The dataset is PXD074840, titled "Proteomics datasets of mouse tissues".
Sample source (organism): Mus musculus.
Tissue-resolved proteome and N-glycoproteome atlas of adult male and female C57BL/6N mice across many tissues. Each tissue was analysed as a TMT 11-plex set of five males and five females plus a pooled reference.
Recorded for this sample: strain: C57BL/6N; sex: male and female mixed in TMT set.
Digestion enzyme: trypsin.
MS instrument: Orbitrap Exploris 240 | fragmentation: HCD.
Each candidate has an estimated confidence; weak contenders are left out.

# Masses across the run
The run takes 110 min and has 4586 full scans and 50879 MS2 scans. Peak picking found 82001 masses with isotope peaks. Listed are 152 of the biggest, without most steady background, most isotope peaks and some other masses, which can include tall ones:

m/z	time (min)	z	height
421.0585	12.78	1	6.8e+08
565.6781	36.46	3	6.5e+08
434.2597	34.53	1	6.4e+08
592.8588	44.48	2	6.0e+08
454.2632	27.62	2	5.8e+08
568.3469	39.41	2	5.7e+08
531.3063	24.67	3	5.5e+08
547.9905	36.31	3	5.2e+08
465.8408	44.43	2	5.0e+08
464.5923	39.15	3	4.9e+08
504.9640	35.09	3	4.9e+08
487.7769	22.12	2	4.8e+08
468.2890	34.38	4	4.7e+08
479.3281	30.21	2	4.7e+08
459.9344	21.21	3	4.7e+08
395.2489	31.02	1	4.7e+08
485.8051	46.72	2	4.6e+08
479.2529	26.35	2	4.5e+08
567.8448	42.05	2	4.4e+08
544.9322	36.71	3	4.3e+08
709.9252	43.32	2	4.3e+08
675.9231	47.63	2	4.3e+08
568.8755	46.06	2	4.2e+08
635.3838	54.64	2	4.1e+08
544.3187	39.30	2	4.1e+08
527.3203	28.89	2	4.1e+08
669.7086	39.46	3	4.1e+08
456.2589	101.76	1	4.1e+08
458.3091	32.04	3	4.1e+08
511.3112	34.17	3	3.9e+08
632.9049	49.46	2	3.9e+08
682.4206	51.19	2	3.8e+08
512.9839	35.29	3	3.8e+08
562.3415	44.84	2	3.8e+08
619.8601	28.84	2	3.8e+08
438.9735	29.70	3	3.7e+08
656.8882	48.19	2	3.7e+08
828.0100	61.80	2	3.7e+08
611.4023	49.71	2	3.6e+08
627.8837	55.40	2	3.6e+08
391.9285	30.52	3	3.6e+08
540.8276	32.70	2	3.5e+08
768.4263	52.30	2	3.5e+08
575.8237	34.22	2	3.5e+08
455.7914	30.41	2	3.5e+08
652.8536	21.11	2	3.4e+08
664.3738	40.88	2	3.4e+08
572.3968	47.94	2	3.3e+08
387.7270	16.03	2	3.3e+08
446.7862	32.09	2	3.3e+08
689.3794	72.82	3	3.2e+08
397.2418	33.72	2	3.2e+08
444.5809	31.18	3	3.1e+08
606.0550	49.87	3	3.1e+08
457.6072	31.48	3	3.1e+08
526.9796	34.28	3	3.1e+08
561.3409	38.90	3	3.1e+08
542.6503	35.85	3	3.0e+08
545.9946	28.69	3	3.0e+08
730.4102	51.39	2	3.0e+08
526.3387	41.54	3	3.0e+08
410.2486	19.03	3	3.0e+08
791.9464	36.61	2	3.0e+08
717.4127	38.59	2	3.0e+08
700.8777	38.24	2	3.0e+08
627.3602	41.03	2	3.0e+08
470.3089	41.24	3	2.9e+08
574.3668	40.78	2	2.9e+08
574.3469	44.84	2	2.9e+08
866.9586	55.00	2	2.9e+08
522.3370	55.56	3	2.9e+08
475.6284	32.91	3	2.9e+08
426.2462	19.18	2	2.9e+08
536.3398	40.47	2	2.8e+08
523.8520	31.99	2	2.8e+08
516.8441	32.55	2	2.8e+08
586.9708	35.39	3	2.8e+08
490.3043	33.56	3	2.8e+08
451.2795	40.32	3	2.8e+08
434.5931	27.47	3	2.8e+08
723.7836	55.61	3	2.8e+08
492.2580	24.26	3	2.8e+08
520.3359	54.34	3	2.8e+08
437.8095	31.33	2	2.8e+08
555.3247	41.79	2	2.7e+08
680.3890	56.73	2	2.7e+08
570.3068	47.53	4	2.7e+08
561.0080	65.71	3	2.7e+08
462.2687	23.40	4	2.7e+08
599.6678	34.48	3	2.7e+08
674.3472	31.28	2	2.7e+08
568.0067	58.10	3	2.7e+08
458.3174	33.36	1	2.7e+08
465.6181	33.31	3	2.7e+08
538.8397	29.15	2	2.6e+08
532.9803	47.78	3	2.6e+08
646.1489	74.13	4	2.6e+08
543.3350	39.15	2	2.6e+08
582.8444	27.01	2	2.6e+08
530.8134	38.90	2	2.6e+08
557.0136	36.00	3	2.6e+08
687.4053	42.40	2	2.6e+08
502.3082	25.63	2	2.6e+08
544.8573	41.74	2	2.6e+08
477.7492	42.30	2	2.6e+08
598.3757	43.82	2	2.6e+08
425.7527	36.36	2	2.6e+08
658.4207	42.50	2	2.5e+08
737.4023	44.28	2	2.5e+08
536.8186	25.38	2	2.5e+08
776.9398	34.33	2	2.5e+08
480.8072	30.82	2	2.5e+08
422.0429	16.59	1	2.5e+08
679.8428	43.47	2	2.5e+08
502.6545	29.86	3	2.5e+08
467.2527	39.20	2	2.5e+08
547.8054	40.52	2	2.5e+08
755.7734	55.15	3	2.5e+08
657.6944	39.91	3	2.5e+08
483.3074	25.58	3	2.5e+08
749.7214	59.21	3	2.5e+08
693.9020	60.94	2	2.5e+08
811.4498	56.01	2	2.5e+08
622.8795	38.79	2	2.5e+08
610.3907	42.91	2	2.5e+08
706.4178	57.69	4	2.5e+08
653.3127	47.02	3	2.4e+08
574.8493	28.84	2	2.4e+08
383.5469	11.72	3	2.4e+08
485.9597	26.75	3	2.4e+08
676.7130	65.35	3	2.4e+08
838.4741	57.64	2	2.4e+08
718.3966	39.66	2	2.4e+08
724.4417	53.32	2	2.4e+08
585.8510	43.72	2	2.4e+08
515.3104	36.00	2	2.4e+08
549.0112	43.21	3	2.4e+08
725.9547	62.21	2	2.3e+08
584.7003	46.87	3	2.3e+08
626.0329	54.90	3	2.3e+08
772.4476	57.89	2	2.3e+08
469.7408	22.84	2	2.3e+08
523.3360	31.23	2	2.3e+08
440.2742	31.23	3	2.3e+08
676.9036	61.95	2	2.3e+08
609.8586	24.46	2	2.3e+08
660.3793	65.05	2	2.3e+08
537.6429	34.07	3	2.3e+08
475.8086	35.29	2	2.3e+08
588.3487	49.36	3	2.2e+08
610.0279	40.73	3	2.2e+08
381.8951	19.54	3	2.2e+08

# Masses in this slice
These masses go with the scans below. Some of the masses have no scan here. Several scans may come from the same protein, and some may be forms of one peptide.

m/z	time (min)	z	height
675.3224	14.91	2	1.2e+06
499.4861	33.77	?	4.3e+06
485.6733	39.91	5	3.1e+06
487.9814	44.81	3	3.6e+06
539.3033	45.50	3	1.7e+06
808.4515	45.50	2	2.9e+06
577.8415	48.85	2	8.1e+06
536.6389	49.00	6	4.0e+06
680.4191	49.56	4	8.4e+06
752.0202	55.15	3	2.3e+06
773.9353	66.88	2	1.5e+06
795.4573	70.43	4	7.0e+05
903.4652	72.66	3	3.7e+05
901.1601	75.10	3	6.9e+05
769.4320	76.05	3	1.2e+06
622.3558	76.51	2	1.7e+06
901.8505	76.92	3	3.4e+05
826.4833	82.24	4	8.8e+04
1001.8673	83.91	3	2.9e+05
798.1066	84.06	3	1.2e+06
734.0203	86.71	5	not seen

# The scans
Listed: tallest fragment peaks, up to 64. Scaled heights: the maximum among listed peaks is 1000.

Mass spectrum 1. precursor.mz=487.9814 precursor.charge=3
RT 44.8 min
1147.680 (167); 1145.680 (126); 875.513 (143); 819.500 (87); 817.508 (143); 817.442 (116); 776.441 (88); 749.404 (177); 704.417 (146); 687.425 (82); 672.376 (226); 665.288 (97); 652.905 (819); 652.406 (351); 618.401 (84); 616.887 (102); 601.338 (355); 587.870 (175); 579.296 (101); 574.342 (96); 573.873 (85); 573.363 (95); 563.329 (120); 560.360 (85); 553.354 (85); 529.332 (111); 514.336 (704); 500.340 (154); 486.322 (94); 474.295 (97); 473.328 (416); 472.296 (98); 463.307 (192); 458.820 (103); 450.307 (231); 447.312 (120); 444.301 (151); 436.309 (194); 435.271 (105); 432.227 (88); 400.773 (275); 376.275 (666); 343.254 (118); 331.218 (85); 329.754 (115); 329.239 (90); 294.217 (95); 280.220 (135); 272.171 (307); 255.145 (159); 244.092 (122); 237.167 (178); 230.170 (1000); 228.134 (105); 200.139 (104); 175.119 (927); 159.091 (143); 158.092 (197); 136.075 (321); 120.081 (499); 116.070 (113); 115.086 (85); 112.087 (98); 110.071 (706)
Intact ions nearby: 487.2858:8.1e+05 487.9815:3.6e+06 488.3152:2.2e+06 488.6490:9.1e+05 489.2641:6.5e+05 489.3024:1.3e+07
Fragment assignments:
  175.119 y1
  435.271 y3
  563.329 y4
  776.441 y6
  875.513 y7
  294.217 b1++
  400.773 b3++
  450.307 b4++
  514.336 b5++
  587.870 b6++
  158.092 y1-NH3
  112.087 imm(R-NH3)
  120.081 imm(F)
  230.170 cleaved tag
Peptide call: (tmt)-K(tmt)VNVQFLR, probability 0.99
From: Bile salt export pump (Abcb11, Q9QY30)

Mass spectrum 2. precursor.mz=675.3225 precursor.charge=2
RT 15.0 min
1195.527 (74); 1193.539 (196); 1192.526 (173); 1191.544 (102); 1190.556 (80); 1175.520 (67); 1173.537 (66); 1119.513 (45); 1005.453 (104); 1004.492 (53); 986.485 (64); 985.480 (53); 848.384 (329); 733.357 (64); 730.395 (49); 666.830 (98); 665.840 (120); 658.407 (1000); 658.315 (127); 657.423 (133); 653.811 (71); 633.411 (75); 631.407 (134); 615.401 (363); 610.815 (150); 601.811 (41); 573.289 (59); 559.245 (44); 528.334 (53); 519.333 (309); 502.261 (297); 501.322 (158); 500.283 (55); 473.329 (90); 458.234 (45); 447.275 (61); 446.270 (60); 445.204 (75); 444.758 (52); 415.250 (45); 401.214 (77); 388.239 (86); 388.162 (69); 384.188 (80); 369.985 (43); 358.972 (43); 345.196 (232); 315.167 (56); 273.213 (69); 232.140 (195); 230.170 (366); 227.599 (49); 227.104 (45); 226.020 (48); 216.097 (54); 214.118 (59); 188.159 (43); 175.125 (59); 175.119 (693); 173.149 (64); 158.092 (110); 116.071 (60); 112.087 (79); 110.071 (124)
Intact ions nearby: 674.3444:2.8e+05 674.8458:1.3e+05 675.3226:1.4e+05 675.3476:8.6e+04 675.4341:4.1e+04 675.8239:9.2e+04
Fragment assignments:
  175.119 y1
  401.214 y3
  502.261 y4
  1005.453 y9
  345.196 b1
  733.357 b5
  848.384 b6
  1175.520 b9
  158.092 y1-NH3
  384.188 y3-NH3
  112.087 imm(R-NH3)
  230.170 cleaved tag
Peptide call: (tmt)-DTTEGDTPER, probability 0.98
From: Bile salt export pump (Abcb11, Q9QY30)

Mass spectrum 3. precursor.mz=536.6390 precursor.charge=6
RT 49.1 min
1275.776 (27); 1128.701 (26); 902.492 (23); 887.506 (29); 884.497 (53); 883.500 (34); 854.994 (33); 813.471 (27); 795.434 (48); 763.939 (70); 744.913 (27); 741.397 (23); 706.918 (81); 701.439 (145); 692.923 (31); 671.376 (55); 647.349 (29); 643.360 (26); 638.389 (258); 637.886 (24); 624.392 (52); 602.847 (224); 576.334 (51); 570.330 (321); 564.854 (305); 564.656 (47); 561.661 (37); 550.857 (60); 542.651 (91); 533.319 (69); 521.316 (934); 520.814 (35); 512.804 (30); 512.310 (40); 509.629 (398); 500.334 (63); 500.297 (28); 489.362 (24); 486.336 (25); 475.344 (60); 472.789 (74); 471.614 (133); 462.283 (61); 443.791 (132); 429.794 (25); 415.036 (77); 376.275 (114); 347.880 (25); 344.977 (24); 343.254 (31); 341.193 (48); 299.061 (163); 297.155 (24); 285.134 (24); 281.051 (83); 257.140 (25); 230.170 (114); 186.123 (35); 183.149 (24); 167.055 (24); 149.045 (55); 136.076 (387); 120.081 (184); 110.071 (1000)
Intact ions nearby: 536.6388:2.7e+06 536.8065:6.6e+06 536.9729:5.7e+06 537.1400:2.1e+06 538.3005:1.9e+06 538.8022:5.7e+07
Fragment assignments:
  376.275 y1
  475.344 y2
  701.439 y4
  472.789 y6++
  521.316 y7++
  347.880 y7+++
  602.847 y8++
  671.376 y9++
  744.913 y10++
  795.434 y11++
  647.349 y14+++
  343.254 b1
  443.791 b4++
  500.334 b5++
  1128.701 b6
  564.854 b6++
  1275.776 b7
  638.389 b7++
  706.918 b8++
  471.614 b8+++
  763.939 b9++
  509.629 b9+++
  813.471 b10++
  542.651 b10+++
  576.334 b11+++
  512.310 y7-H2O++
  512.804 y7-NH3++
  854.994 b11-H2O++
  257.140 internal FH-CO
  285.134 internal FH
  341.193 internal PSR
  110.071 imm(H)
  120.081 imm(F)
  136.076 imm(Y)
  230.170 cleaved tag
Peptide call: (tmt)-IK(tmt)GEIEFHNVTFHYPSRPEVK(tmt), probability 0.99
From: Bile salt export pump (Abcb11, Q9QY30)

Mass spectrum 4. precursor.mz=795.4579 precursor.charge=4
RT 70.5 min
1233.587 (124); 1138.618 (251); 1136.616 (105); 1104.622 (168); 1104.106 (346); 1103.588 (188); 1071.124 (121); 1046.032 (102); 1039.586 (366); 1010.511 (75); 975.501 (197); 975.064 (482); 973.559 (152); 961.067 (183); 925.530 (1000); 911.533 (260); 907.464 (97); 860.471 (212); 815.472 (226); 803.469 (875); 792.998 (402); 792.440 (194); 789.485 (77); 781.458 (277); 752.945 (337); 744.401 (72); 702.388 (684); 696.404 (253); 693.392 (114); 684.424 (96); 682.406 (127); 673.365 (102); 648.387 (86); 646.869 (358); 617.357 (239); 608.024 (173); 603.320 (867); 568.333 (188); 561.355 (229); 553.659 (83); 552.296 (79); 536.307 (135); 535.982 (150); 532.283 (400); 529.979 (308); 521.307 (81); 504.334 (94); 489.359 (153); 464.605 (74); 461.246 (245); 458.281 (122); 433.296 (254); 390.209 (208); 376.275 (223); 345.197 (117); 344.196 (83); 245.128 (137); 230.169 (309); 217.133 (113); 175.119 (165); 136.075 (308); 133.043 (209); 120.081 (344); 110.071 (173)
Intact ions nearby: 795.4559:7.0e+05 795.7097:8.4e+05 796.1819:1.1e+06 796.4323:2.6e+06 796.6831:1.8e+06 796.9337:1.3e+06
Fragment assignments:
  376.275 y1
  433.296 y2
  504.334 y3
  561.355 y4
  648.387 y5
  792.440 y7
  684.424 b4
  792.998 b10++
  1071.124 b16++
  120.081 imm(F)
  230.169 cleaved tag
Peptide call: (tmt)-ILNNLSMVIK(tmt)PGETTAFVGSSGAGK(tmt), probability 0.90
From: Bile salt export pump (Abcb11, Q9QY30)

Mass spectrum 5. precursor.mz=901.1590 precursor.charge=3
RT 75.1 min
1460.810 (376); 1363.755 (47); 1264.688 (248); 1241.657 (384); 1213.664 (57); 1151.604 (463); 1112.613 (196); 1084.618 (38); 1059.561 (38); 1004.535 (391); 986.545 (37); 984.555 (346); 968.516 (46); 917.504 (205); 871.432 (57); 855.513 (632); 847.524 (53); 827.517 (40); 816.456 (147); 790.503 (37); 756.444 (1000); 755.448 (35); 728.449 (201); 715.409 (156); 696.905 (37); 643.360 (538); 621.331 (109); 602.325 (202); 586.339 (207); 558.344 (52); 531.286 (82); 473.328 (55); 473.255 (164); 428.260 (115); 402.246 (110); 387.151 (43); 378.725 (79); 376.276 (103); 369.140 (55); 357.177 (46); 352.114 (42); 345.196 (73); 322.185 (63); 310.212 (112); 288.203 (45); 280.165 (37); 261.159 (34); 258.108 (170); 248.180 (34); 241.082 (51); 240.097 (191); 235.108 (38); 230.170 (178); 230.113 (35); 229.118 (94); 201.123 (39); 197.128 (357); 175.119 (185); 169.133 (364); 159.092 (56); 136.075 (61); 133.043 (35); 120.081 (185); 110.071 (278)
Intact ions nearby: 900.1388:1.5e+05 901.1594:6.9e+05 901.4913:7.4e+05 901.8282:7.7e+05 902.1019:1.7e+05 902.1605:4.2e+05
Fragment assignments:
  175.119 y1
  288.203 y2
  402.246 y3
  531.286 y4
  602.325 y5
  715.409 y6
  816.456 y7
  917.504 y8
  1004.535 y9
  1151.604 y10
  1264.688 y11
  1363.755 y12
  1460.810 y13
  345.196 b1
  473.255 b2
  586.339 b3
  643.360 b4
  756.444 b5
  855.513 b6
  984.555 b7
  1112.613 b8
  1241.657 b9
  558.344 a3
  728.449 a5
  827.517 a6
  1084.618 a8
  1213.664 a9
  169.133 internal PV-CO
  197.128 internal PV
  201.123 internal VE-CO
  229.118 internal VE
  230.113 internal EQ-CO
  235.108 internal FS
  240.097 internal EQ-H2O
  258.108 internal EQ
  261.159 internal LF
  310.212 internal PVL
  357.177 internal VEQ
  369.140 internal EQE-H2O
  387.151 internal EQE
  120.081 imm(F)
  230.170 cleaved tag
Peptide call: (tmt)-DQIGIVEQEPVLFSTTIAENIR, probability 0.99
From: Bile salt export pump (Abcb11, Q9QY30)

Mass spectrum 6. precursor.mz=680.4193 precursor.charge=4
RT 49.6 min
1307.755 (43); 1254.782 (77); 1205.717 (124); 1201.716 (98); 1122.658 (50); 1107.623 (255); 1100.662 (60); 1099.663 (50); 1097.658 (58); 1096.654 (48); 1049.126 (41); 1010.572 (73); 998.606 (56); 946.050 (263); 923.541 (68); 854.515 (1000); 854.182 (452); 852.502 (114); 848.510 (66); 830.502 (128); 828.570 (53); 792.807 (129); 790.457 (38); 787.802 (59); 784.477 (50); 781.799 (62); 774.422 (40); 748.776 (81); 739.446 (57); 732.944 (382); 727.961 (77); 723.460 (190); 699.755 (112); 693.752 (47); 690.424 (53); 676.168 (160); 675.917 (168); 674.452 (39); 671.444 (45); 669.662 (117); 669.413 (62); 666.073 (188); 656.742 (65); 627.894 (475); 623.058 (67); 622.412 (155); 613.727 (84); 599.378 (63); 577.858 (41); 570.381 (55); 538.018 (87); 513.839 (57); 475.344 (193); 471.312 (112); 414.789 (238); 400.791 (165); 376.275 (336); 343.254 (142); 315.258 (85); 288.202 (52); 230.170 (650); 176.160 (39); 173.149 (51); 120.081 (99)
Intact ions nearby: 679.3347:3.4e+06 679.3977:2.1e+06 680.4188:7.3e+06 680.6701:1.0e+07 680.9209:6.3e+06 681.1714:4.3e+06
Fragment assignments:
  376.275 y1
  475.344 y2
  622.412 y3
  723.460 y4
  852.502 y5
  923.541 y6
  1010.572 y7
  1107.623 y8
  732.944 y9++
  790.457 y10++
  946.050 y13++
  792.807 y15+++
  343.254 b1
  471.312 b2
  828.570 b3
  414.789 b3++
  513.839 b5++
  570.381 b6++
  1254.782 b7
  627.894 b7++
  538.018 b8+++
  599.378 b10+++
  623.058 b11+++
  998.606 b12++
  666.073 b12+++
  1049.126 b13++
  699.755 b13+++
  1122.658 b14++
  748.776 b14+++
  781.799 b15+++
  315.258 a1
  675.917 p-H2O++++
  676.168 p-NH3++++
  784.477 internal PTLDK(tmt)
  120.081 imm(F)
  230.170 cleaved tag
Peptide call: (tmt)-IQK(tmt)PTLDK(tmt)PSAETFVK(tmt), probability 0.99
From: Very-long-chain 3-oxoacyl-CoA reductase (Hsd17b12, O70503)

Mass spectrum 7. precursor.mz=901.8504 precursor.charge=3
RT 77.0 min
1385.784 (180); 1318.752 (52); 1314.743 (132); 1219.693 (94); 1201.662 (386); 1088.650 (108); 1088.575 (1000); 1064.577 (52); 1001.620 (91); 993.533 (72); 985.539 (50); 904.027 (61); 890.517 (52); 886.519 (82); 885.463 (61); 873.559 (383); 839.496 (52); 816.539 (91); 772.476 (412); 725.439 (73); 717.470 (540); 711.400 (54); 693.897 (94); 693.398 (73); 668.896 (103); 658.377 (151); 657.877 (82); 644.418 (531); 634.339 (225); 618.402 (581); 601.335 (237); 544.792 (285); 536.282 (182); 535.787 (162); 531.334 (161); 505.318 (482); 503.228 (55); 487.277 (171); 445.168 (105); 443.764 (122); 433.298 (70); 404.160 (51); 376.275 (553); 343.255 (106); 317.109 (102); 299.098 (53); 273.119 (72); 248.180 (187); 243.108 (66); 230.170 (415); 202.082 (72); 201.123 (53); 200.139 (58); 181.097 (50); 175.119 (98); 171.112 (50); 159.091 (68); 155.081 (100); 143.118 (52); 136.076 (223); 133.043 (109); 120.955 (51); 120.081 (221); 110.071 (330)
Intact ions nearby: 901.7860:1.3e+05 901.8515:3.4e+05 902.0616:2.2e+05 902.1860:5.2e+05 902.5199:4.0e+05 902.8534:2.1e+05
Fragment assignments:
  376.275 y1
  505.318 y2
  618.402 y3
  717.470 y4
  816.539 y5
  873.559 y6
  1001.620 y7
  1088.650 y8
  1219.693 y9
  1318.752 y10
  343.255 b1
  531.334 b3
  644.418 b4
  772.476 b5
  886.519 b6
  1088.575 b8
  1201.662 b9
  1314.743 b10
  1385.784 b11
  143.118 internal AV-CO
  171.112 internal AV
  202.082 internal NS
  243.108 internal QN
  273.119 internal SQG
  299.098 internal NSD-H2O
  317.109 internal NSD
  404.160 internal MSQG
  445.168 internal QNSD
  230.170 cleaved tag
Peptide call: (tmt)-LSTIQNSDIIAVMSQGVVIEK(tmt), probability 0.99
From: Bile salt export pump (Abcb11, Q9QY30)

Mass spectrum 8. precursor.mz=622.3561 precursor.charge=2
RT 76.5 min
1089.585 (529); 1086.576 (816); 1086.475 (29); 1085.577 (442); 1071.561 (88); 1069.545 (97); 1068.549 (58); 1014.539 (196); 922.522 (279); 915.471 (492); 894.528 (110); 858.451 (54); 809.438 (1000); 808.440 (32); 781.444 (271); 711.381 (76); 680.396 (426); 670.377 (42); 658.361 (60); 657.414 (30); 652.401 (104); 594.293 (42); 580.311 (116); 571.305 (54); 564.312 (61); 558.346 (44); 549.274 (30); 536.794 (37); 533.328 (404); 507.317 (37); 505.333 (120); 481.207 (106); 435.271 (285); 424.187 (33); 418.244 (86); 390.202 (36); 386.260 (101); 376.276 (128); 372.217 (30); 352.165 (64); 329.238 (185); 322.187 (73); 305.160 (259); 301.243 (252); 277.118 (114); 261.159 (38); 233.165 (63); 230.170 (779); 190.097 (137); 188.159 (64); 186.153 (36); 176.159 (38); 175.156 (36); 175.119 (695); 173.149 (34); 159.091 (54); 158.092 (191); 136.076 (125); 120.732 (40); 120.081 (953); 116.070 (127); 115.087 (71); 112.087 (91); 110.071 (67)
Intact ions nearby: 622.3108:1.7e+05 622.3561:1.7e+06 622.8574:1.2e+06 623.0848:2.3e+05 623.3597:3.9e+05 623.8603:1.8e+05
Fragment assignments:
  175.119 y1
  322.187 y2
  435.271 y3
  564.312 y4
  711.381 y5
  858.451 y6
  915.471 y7
  329.238 b1
  386.260 b2
  533.328 b3
  680.396 b4
  809.438 b5
  922.522 b6
  158.092 y1-NH3
  305.160 y2-NH3
  418.244 y3-NH3
  301.243 a1
  505.333 a3
  652.401 a4
  781.444 a5
  894.528 a6
  233.165 internal LF-CO
  261.159 internal LF
  277.118 internal FE
  352.165 internal GFF
  390.202 internal FEL
  424.187 internal FFE
  481.207 internal GFFE
  112.087 imm(R-NH3)
  120.081 imm(F)
  230.170 cleaved tag
Peptide call: (tmt)-VGFFELFR, probability 0.99
From: Bile salt export pump (Abcb11, Q9QY30)

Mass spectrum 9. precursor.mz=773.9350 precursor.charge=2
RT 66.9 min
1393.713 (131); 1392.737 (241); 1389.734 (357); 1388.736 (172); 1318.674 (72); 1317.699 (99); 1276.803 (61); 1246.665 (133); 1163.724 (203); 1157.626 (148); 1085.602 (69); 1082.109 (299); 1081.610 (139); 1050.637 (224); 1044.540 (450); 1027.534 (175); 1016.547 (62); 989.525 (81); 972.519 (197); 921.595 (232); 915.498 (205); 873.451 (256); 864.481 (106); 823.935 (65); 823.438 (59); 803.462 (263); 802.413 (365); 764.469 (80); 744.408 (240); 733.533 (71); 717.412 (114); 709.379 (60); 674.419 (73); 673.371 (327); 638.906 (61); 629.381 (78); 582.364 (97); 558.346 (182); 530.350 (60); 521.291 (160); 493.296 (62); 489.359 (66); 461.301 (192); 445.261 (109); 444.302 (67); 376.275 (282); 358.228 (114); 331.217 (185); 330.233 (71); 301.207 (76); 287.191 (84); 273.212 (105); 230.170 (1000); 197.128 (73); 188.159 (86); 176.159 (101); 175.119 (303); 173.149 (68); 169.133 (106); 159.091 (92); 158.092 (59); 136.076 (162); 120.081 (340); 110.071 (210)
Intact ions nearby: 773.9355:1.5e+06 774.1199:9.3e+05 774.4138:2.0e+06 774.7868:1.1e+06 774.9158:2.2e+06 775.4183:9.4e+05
Fragment assignments:
  175.119 y1
  674.419 y6
  803.462 y7
  989.525 y9
  1246.665 y12
  301.207 b1
  358.228 b2
  445.261 b3
  558.346 b4
  629.381 b5
  744.408 b6
  873.451 b7
  972.519 b8
  1085.602 b9
  158.092 y1-NH3
  273.212 a1
  330.233 a2
  530.350 a4
  230.170 cleaved tag
Peptide call: (tmt)-AGSIADEVLSSIR, probability 0.99
From: Bile salt export pump (Abcb11, Q9QY30)
Likely also present: (tmt)-GAYPVFFNFTR (2+, m/z 774.41): b3 521.291, b5 717.412, b6 864.481, y8 1027.534

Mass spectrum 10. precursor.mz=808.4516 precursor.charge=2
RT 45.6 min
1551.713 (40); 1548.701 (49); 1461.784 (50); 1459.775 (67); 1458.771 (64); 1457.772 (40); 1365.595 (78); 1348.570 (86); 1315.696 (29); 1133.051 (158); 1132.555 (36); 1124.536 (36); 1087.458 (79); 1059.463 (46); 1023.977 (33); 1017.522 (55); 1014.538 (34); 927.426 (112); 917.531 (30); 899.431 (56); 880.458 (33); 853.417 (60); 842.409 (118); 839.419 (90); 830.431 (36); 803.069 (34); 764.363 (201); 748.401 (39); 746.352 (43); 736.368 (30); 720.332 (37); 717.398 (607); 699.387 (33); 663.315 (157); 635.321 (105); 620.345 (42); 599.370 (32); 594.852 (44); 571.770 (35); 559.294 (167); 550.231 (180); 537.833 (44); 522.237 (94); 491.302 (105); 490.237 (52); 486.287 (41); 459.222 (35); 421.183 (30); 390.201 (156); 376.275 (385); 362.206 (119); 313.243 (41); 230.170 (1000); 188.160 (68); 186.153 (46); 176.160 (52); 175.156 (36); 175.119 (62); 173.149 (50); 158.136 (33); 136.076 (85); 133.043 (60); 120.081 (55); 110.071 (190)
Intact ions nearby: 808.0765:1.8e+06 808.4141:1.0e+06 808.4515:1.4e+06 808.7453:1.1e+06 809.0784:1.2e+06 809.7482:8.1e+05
Fragment assignments:
  175.119 y1
  1017.522 y9
  1315.696 y12
  486.287 b3
  599.370 b4
  1014.538 b8
  230.170 cleaved tag
Peptide call: (tmt)-AGQITNEALSNIR, probability 0.90
From: Bile salt export pump (Abcb11, Q9QY30)

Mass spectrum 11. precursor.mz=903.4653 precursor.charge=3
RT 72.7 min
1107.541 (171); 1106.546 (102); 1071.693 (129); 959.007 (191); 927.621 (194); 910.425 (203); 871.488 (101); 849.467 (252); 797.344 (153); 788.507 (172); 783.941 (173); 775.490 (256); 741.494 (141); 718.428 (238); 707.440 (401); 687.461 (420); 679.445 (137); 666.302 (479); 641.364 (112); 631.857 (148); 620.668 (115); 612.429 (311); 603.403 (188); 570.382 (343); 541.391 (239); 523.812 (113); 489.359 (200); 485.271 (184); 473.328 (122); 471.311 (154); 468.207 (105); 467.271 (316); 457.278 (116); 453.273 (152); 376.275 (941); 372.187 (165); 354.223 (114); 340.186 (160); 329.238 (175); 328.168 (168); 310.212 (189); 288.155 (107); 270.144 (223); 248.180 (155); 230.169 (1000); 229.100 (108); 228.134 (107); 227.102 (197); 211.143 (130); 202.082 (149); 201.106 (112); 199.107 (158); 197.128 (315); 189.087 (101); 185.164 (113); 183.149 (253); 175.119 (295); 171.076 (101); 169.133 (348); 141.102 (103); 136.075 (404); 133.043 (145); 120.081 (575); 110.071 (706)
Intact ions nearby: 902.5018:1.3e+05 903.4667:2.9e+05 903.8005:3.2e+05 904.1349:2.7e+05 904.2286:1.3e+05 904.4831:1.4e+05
Fragment assignments:
  376.275 y1
  489.359 y2
  603.403 y3
  718.428 y4
  849.467 y5
  202.082 b2
  372.187 b4
  485.271 b5
  457.278 a5
  120.081 imm(F)
  133.043 imm(C(cam))
  230.169 cleaved tag
Peptide call: SNIGIVSQEPVLFDC(cam)SIMDNIK(tmt), probability 0.90
From: Bile salt export pump (Abcb11, Q9QY30)

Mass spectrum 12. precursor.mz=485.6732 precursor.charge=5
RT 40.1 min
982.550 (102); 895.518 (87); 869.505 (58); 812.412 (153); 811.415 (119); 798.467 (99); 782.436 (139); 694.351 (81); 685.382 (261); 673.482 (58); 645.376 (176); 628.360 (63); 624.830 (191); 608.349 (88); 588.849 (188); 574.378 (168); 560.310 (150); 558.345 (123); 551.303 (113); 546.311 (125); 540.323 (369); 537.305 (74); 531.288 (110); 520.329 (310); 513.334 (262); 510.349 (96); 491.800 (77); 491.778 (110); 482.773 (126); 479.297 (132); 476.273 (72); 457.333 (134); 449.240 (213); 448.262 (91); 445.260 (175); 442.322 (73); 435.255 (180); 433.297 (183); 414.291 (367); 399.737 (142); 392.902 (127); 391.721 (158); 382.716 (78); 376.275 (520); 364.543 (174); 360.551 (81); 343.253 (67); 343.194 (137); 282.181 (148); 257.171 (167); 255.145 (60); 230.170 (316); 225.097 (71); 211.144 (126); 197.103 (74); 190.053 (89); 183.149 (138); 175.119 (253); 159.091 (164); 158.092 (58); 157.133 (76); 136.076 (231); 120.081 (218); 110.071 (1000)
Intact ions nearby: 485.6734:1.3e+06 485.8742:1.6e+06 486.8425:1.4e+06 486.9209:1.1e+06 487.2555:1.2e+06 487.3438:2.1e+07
Fragment assignments:
  376.275 y1
  513.334 y2
  257.171 y2++
  628.360 y3
  685.382 y4
  343.194 y4++
  798.467 y5
  399.737 y5++
  869.505 y6
  435.255 y6++
  491.800 y7++
  540.323 y8++
  360.551 y8+++
  588.849 y9++
  392.902 y9+++
  445.260 b2
  558.345 b3
  645.376 b4
  782.436 b5
  391.721 b5++
  895.518 b6
  448.262 b6++
  982.550 b7
  491.778 b7++
  560.310 b8++
  624.830 b9++
  449.240 b10+++
  382.716 b5-H2O++
  482.773 b7-H2O++
  551.303 b8-H2O++
  183.149 internal PL-CO
  197.103 internal SH-CO
  211.144 internal PL
  225.097 internal SH
  282.181 internal PLA
  110.071 imm(H)
  230.170 cleaved tag
Peptide call: (tmt)-SQLSHLSHEPPLAIGDHK(tmt), probability 0.99
From: Bile salt export pump (Abcb11, Q9QY30)

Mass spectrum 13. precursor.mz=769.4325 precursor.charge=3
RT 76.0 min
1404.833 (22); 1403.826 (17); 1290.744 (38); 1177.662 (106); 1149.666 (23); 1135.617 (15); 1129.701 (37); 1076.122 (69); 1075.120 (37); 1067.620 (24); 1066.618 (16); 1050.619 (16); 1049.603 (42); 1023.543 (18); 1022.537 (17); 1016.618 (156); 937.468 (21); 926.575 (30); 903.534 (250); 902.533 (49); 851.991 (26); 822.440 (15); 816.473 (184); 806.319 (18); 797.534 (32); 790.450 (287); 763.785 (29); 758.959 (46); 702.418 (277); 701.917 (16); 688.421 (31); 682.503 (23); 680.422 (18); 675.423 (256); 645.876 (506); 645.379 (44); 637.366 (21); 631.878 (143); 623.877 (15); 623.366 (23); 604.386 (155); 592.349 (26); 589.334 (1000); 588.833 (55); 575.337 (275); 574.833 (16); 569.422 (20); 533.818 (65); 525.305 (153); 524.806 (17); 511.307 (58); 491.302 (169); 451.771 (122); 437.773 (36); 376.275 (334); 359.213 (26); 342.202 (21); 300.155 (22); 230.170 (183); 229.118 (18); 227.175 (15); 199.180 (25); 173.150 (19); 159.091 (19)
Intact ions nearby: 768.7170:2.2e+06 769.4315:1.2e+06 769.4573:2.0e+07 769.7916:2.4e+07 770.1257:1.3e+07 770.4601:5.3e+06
Fragment assignments:
  376.275 y1
  592.349 y3
  822.440 y5
  937.468 y6
  569.422 b3
  682.503 b4
  797.534 b5
  926.575 b6
  230.170 cleaved tag
Peptide call: (tmt)-ILLLDEATSALDTESEK(tmt), probability 0.90
From: Bile salt export pump (Abcb11, Q9QY30) (or a close relative)

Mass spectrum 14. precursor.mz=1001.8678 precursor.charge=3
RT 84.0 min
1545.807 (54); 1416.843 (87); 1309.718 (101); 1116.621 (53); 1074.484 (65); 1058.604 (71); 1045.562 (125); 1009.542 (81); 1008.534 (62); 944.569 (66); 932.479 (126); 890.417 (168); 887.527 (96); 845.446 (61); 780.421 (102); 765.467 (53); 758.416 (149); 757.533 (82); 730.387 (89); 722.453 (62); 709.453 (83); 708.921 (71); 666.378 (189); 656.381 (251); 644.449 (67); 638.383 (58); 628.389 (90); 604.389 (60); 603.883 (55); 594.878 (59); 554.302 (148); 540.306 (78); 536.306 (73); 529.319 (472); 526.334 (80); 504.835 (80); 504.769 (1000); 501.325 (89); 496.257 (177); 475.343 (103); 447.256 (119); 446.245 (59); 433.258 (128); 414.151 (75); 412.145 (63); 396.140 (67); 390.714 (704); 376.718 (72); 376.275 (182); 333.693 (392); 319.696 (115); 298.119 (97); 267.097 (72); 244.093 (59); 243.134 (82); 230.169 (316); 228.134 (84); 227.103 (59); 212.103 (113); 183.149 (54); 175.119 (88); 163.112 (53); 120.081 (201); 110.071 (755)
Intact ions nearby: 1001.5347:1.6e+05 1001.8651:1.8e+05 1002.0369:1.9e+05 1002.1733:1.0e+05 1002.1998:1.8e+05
Fragment assignments: no ion series assigned
Peptide call: no confident match

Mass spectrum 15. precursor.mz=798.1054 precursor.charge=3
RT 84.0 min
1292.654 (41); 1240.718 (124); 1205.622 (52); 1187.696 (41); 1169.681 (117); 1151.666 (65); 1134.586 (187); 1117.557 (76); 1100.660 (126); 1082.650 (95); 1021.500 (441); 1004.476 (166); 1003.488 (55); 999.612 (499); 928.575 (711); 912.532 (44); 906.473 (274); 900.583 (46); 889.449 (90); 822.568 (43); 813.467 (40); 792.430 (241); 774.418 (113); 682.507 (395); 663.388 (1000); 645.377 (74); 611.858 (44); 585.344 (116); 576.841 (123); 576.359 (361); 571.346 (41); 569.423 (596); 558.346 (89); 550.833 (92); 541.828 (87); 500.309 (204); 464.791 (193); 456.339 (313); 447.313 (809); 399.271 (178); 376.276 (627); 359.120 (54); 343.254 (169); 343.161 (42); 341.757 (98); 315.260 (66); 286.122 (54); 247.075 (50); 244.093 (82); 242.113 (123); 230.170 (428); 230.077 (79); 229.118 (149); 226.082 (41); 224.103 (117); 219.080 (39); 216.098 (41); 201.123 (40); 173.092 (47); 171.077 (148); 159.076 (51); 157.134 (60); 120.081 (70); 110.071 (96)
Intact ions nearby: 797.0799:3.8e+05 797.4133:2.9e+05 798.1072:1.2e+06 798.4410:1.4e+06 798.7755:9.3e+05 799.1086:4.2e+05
Fragment assignments:
  376.276 y1
  447.313 y2
  576.359 y3
  663.388 y4
  792.430 y5
  906.473 y6
  1021.500 y7
  1134.586 y8
  1205.622 y9
  1292.654 y10
  343.254 b1
  456.339 b2
  569.423 b3
  682.507 b4
  928.575 b6
  999.612 b7
  1100.660 b8
  1187.696 b9
  558.346 y3-H2O
  645.377 y4-H2O
  774.418 y5-H2O
  889.449 y6-NH3
  1003.488 y7-H2O
  1004.476 y7-NH3
  1117.557 y8-NH3
  1082.650 b8-H2O
  1169.681 b9-H2O
  1240.718 b10-H2O
  315.260 a1
  900.583 a6
  159.076 internal SA
  173.092 internal AT
  201.123 internal LD-CO
  216.098 internal NE-CO
  219.080 internal DM-CO
  226.082 internal NE-H2O
  229.118 internal LD
  230.077 internal DN
  244.093 internal NE
  247.075 internal DM
  343.161 internal LDN
  359.120 internal DNE
  230.170 cleaved tag
Peptide call: (tmt)-ILLLDMATSALDNESEAK(tmt), probability 0.99
From: Bile salt export pump (Abcb11, Q9QY30)

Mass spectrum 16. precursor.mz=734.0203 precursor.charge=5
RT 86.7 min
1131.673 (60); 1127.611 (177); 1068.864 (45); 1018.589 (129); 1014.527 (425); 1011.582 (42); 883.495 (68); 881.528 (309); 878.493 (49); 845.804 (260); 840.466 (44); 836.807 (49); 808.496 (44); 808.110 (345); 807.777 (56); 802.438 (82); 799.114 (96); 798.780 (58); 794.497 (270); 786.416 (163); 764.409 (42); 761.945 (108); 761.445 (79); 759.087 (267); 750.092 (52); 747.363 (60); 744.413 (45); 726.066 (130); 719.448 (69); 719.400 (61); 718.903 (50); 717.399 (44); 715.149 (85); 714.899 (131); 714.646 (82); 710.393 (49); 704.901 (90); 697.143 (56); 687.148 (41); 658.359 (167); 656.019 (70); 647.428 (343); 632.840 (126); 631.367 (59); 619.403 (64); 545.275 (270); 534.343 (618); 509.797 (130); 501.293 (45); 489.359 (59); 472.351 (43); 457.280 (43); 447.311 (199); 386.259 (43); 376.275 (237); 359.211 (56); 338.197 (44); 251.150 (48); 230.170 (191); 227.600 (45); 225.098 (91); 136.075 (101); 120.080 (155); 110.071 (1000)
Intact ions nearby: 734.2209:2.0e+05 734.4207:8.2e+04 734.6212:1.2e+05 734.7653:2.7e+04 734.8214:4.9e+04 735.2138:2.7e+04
Fragment assignments:
  376.275 y1
  447.311 y2
  534.343 y3
  647.428 y4
  794.497 y5
  881.528 y6
  1018.589 y7
  509.797 y7++
  1131.673 y8
  359.211 b1
  545.275 b3
  658.359 b4
  786.416 b5
  1014.527 b7
  1127.611 b8
  632.840 b9++
  656.019 b13+++
  726.066 b15+++
  759.087 b16+++
  808.110 b17+++
  845.804 b18+++
  883.495 b19+++
  747.363 b11-H2O++
  225.098 internal HS
  251.150 internal LH
  457.280 internal PIVF
  110.071 imm(H)
  120.080 imm(F)
  230.170 cleaved tag
Peptide call: (tmt)-EGEIQLDLHSC(cam)PK(tmt)PIVFIIHSFLSAK(tmt), probability 0.99
From: Beta-1-syntrophin (Sntb1, Q99L88)

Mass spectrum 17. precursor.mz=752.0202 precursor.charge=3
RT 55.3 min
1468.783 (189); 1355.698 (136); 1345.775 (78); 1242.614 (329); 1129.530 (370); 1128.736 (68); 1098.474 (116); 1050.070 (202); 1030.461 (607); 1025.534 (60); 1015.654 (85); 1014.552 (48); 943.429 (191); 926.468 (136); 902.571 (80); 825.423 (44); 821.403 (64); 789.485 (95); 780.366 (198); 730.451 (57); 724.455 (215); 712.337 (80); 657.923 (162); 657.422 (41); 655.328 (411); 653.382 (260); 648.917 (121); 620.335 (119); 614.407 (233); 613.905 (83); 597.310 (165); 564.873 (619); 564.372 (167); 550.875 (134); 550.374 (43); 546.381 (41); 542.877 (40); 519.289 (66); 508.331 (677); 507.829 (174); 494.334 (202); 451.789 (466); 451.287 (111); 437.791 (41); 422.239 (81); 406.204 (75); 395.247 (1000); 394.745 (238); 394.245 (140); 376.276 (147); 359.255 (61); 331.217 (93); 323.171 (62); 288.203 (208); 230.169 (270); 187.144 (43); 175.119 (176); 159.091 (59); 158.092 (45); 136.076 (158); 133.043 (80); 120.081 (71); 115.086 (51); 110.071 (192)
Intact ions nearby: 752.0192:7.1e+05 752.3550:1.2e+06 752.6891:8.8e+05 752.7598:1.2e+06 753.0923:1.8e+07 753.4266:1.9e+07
Fragment assignments:
  175.119 y1
  288.203 y2
  597.310 y5
  712.337 y6
  825.423 y7
  926.468 y8
  1025.534 y9
  655.328 b3
  1098.474 b7
  158.092 y1-NH3
  110.071 imm(H)
  120.081 imm(F)
  133.043 imm(C(cam))
  136.076 imm(Y)
  230.169 cleaved tag
Peptide call: (tmt)-FYDPC(cam)EGMVTLDGHDIR, probability 0.99
From: Bile salt export pump (Abcb11, Q9QY30)

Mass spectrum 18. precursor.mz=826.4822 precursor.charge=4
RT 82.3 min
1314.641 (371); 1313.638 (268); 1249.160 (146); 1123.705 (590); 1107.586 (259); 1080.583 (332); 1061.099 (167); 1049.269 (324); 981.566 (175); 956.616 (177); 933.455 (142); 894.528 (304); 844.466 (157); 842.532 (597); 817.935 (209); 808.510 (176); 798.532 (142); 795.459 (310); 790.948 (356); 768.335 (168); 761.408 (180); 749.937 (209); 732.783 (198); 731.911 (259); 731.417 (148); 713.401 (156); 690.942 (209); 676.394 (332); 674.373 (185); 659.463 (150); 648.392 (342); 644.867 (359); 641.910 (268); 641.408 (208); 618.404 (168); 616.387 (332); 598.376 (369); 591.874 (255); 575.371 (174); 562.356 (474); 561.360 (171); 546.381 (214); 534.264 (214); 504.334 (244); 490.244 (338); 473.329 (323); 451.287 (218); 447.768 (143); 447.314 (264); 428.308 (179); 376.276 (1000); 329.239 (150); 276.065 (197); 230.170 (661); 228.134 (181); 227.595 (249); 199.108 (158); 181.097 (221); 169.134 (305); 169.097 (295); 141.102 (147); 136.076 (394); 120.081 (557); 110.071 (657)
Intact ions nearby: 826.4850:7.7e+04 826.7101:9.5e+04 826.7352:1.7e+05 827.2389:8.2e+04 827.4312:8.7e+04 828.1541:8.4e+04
Fragment assignments:
  490.244 y4
  768.335 y6
  1107.586 y9
  1061.099 y16++
  451.287 b3++
  591.874 b6++
  641.408 b7++
  690.942 b8++
  732.783 b13+++
  136.076 imm(Y)
  230.170 cleaved tag
  641.910 b7++ M+1
Peptide call: (tmt)-QWK(tmt)PALVVLTEK(tmt)DLLIYDSMPR, probability 0.90
From: Beta-1-syntrophin (Sntb1, Q99L88)

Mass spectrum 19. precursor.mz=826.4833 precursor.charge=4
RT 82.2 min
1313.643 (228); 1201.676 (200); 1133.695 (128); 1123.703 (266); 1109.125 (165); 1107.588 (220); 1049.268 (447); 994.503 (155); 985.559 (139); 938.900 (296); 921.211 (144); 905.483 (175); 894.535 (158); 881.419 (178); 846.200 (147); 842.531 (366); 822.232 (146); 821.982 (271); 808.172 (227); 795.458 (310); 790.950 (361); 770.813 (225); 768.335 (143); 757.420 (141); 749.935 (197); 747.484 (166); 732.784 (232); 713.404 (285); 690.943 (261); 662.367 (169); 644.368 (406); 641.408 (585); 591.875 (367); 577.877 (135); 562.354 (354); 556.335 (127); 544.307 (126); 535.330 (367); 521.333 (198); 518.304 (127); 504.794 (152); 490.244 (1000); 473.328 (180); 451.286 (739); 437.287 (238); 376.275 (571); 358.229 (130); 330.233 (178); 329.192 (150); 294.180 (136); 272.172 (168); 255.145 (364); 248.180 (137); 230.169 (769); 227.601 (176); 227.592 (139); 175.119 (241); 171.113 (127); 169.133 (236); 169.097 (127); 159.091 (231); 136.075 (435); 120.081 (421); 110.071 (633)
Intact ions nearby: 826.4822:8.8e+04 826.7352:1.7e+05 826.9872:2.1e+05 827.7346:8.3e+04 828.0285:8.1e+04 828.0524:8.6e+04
Same precursor as scan 18 and at about the same time. Recurring here: scan 18's b3++, b6++, b7++, b8++, b13+++, y4, y6 and y9.
Fragment assignments:
  175.119 y1
  272.172 y2
  490.244 y4
  768.335 y6
  881.419 y7
  994.503 y8
  1107.588 y9
  905.483 y13++
  1201.676 y19++
  358.229 b1
  544.307 b2
  451.286 b3++
  535.330 b5++
  591.875 b6++
  641.408 b7++
  690.943 b8++
  747.484 b9++
  732.784 b13+++
  808.172 b15+++
  255.145 y2-NH3
  1109.125 y17-NH3++
  330.233 a1
  821.982 p-H2O++++
  822.232 p-NH3++++
  169.097 internal PA
  136.075 imm(Y)
  159.091 imm(W)
  230.169 cleaved tag
Peptide call: (tmt)-QWK(tmt)PALVVLTEK(tmt)DLLIYDSMPR, probability 0.99
From: Beta-1-syntrophin (Sntb1, Q99L88)

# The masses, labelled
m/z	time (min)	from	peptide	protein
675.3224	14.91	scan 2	(tmt)-DTTEGDTPER	Abcb11
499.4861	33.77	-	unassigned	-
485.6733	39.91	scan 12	(tmt)-SQLSHLSHEPPLAIGDHK(tmt)	Abcb11
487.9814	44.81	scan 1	(tmt)-K(tmt)VNVQFLR	Abcb11
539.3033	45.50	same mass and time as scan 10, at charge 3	(tmt)-AGQITNEALSNIR	Abcb11
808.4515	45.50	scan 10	(tmt)-AGQITNEALSNIR	Abcb11
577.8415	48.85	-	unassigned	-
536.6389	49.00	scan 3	(tmt)-IK(tmt)GEIEFHNVTFHYPSRPEVK(tmt)	Abcb11
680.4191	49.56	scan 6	(tmt)-IQK(tmt)PTLDK(tmt)PSAETFVK(tmt)	Hsd17b12
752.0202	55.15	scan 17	(tmt)-FYDPC(cam)EGMVTLDGHDIR	Abcb11
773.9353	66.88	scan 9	(tmt)-AGSIADEVLSSIR	Abcb11
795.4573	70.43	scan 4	(tmt)-ILNNLSMVIK(tmt)PGETTAFVGSSGAGK(tmt)	Abcb11
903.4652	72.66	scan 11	SNIGIVSQEPVLFDC(cam)SIMDNIK(tmt)	Abcb11
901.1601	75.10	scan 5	(tmt)-DQIGIVEQEPVLFSTTIAENIR	Abcb11
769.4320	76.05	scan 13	(tmt)-ILLLDEATSALDTESEK(tmt)	Abcb11 (or a close relative)
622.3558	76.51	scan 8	(tmt)-VGFFELFR	Abcb11
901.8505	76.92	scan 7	(tmt)-LSTIQNSDIIAVMSQGVVIEK(tmt)	Abcb11
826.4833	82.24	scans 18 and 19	(tmt)-QWK(tmt)PALVVLTEK(tmt)DLLIYDSMPR	Sntb1
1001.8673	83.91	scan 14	unassigned	-
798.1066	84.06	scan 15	(tmt)-ILLLDMATSALDNESEAK(tmt)	Abcb11
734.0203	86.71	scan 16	(tmt)-EGEIQLDLHSC(cam)PK(tmt)PIVFIIHSFLSAK(tmt)	Sntb1

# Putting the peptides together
- Scans 1, 2, 3, 4, 5, 7, 8, 9, 10, 11, 12, 13, 15 and 17: 14 peptides of Bile salt export pump (Abcb11, Q9QY30). These scans cover residues 45-52, 277-289, 416-461, 471-487, 496-517, 579-596, 673-682, 703-720, 936-948, 1146-1175, 1239-1255 and 1277-1297 of its 1321 residues. 1 of the peptides could also come from a close relative.
- Scans 16, 18 and 19: 2 peptides of Beta-1-syntrophin (Sntb1, Q99L88). These scans cover residues 339-360 and 504-529 of its 537 residues.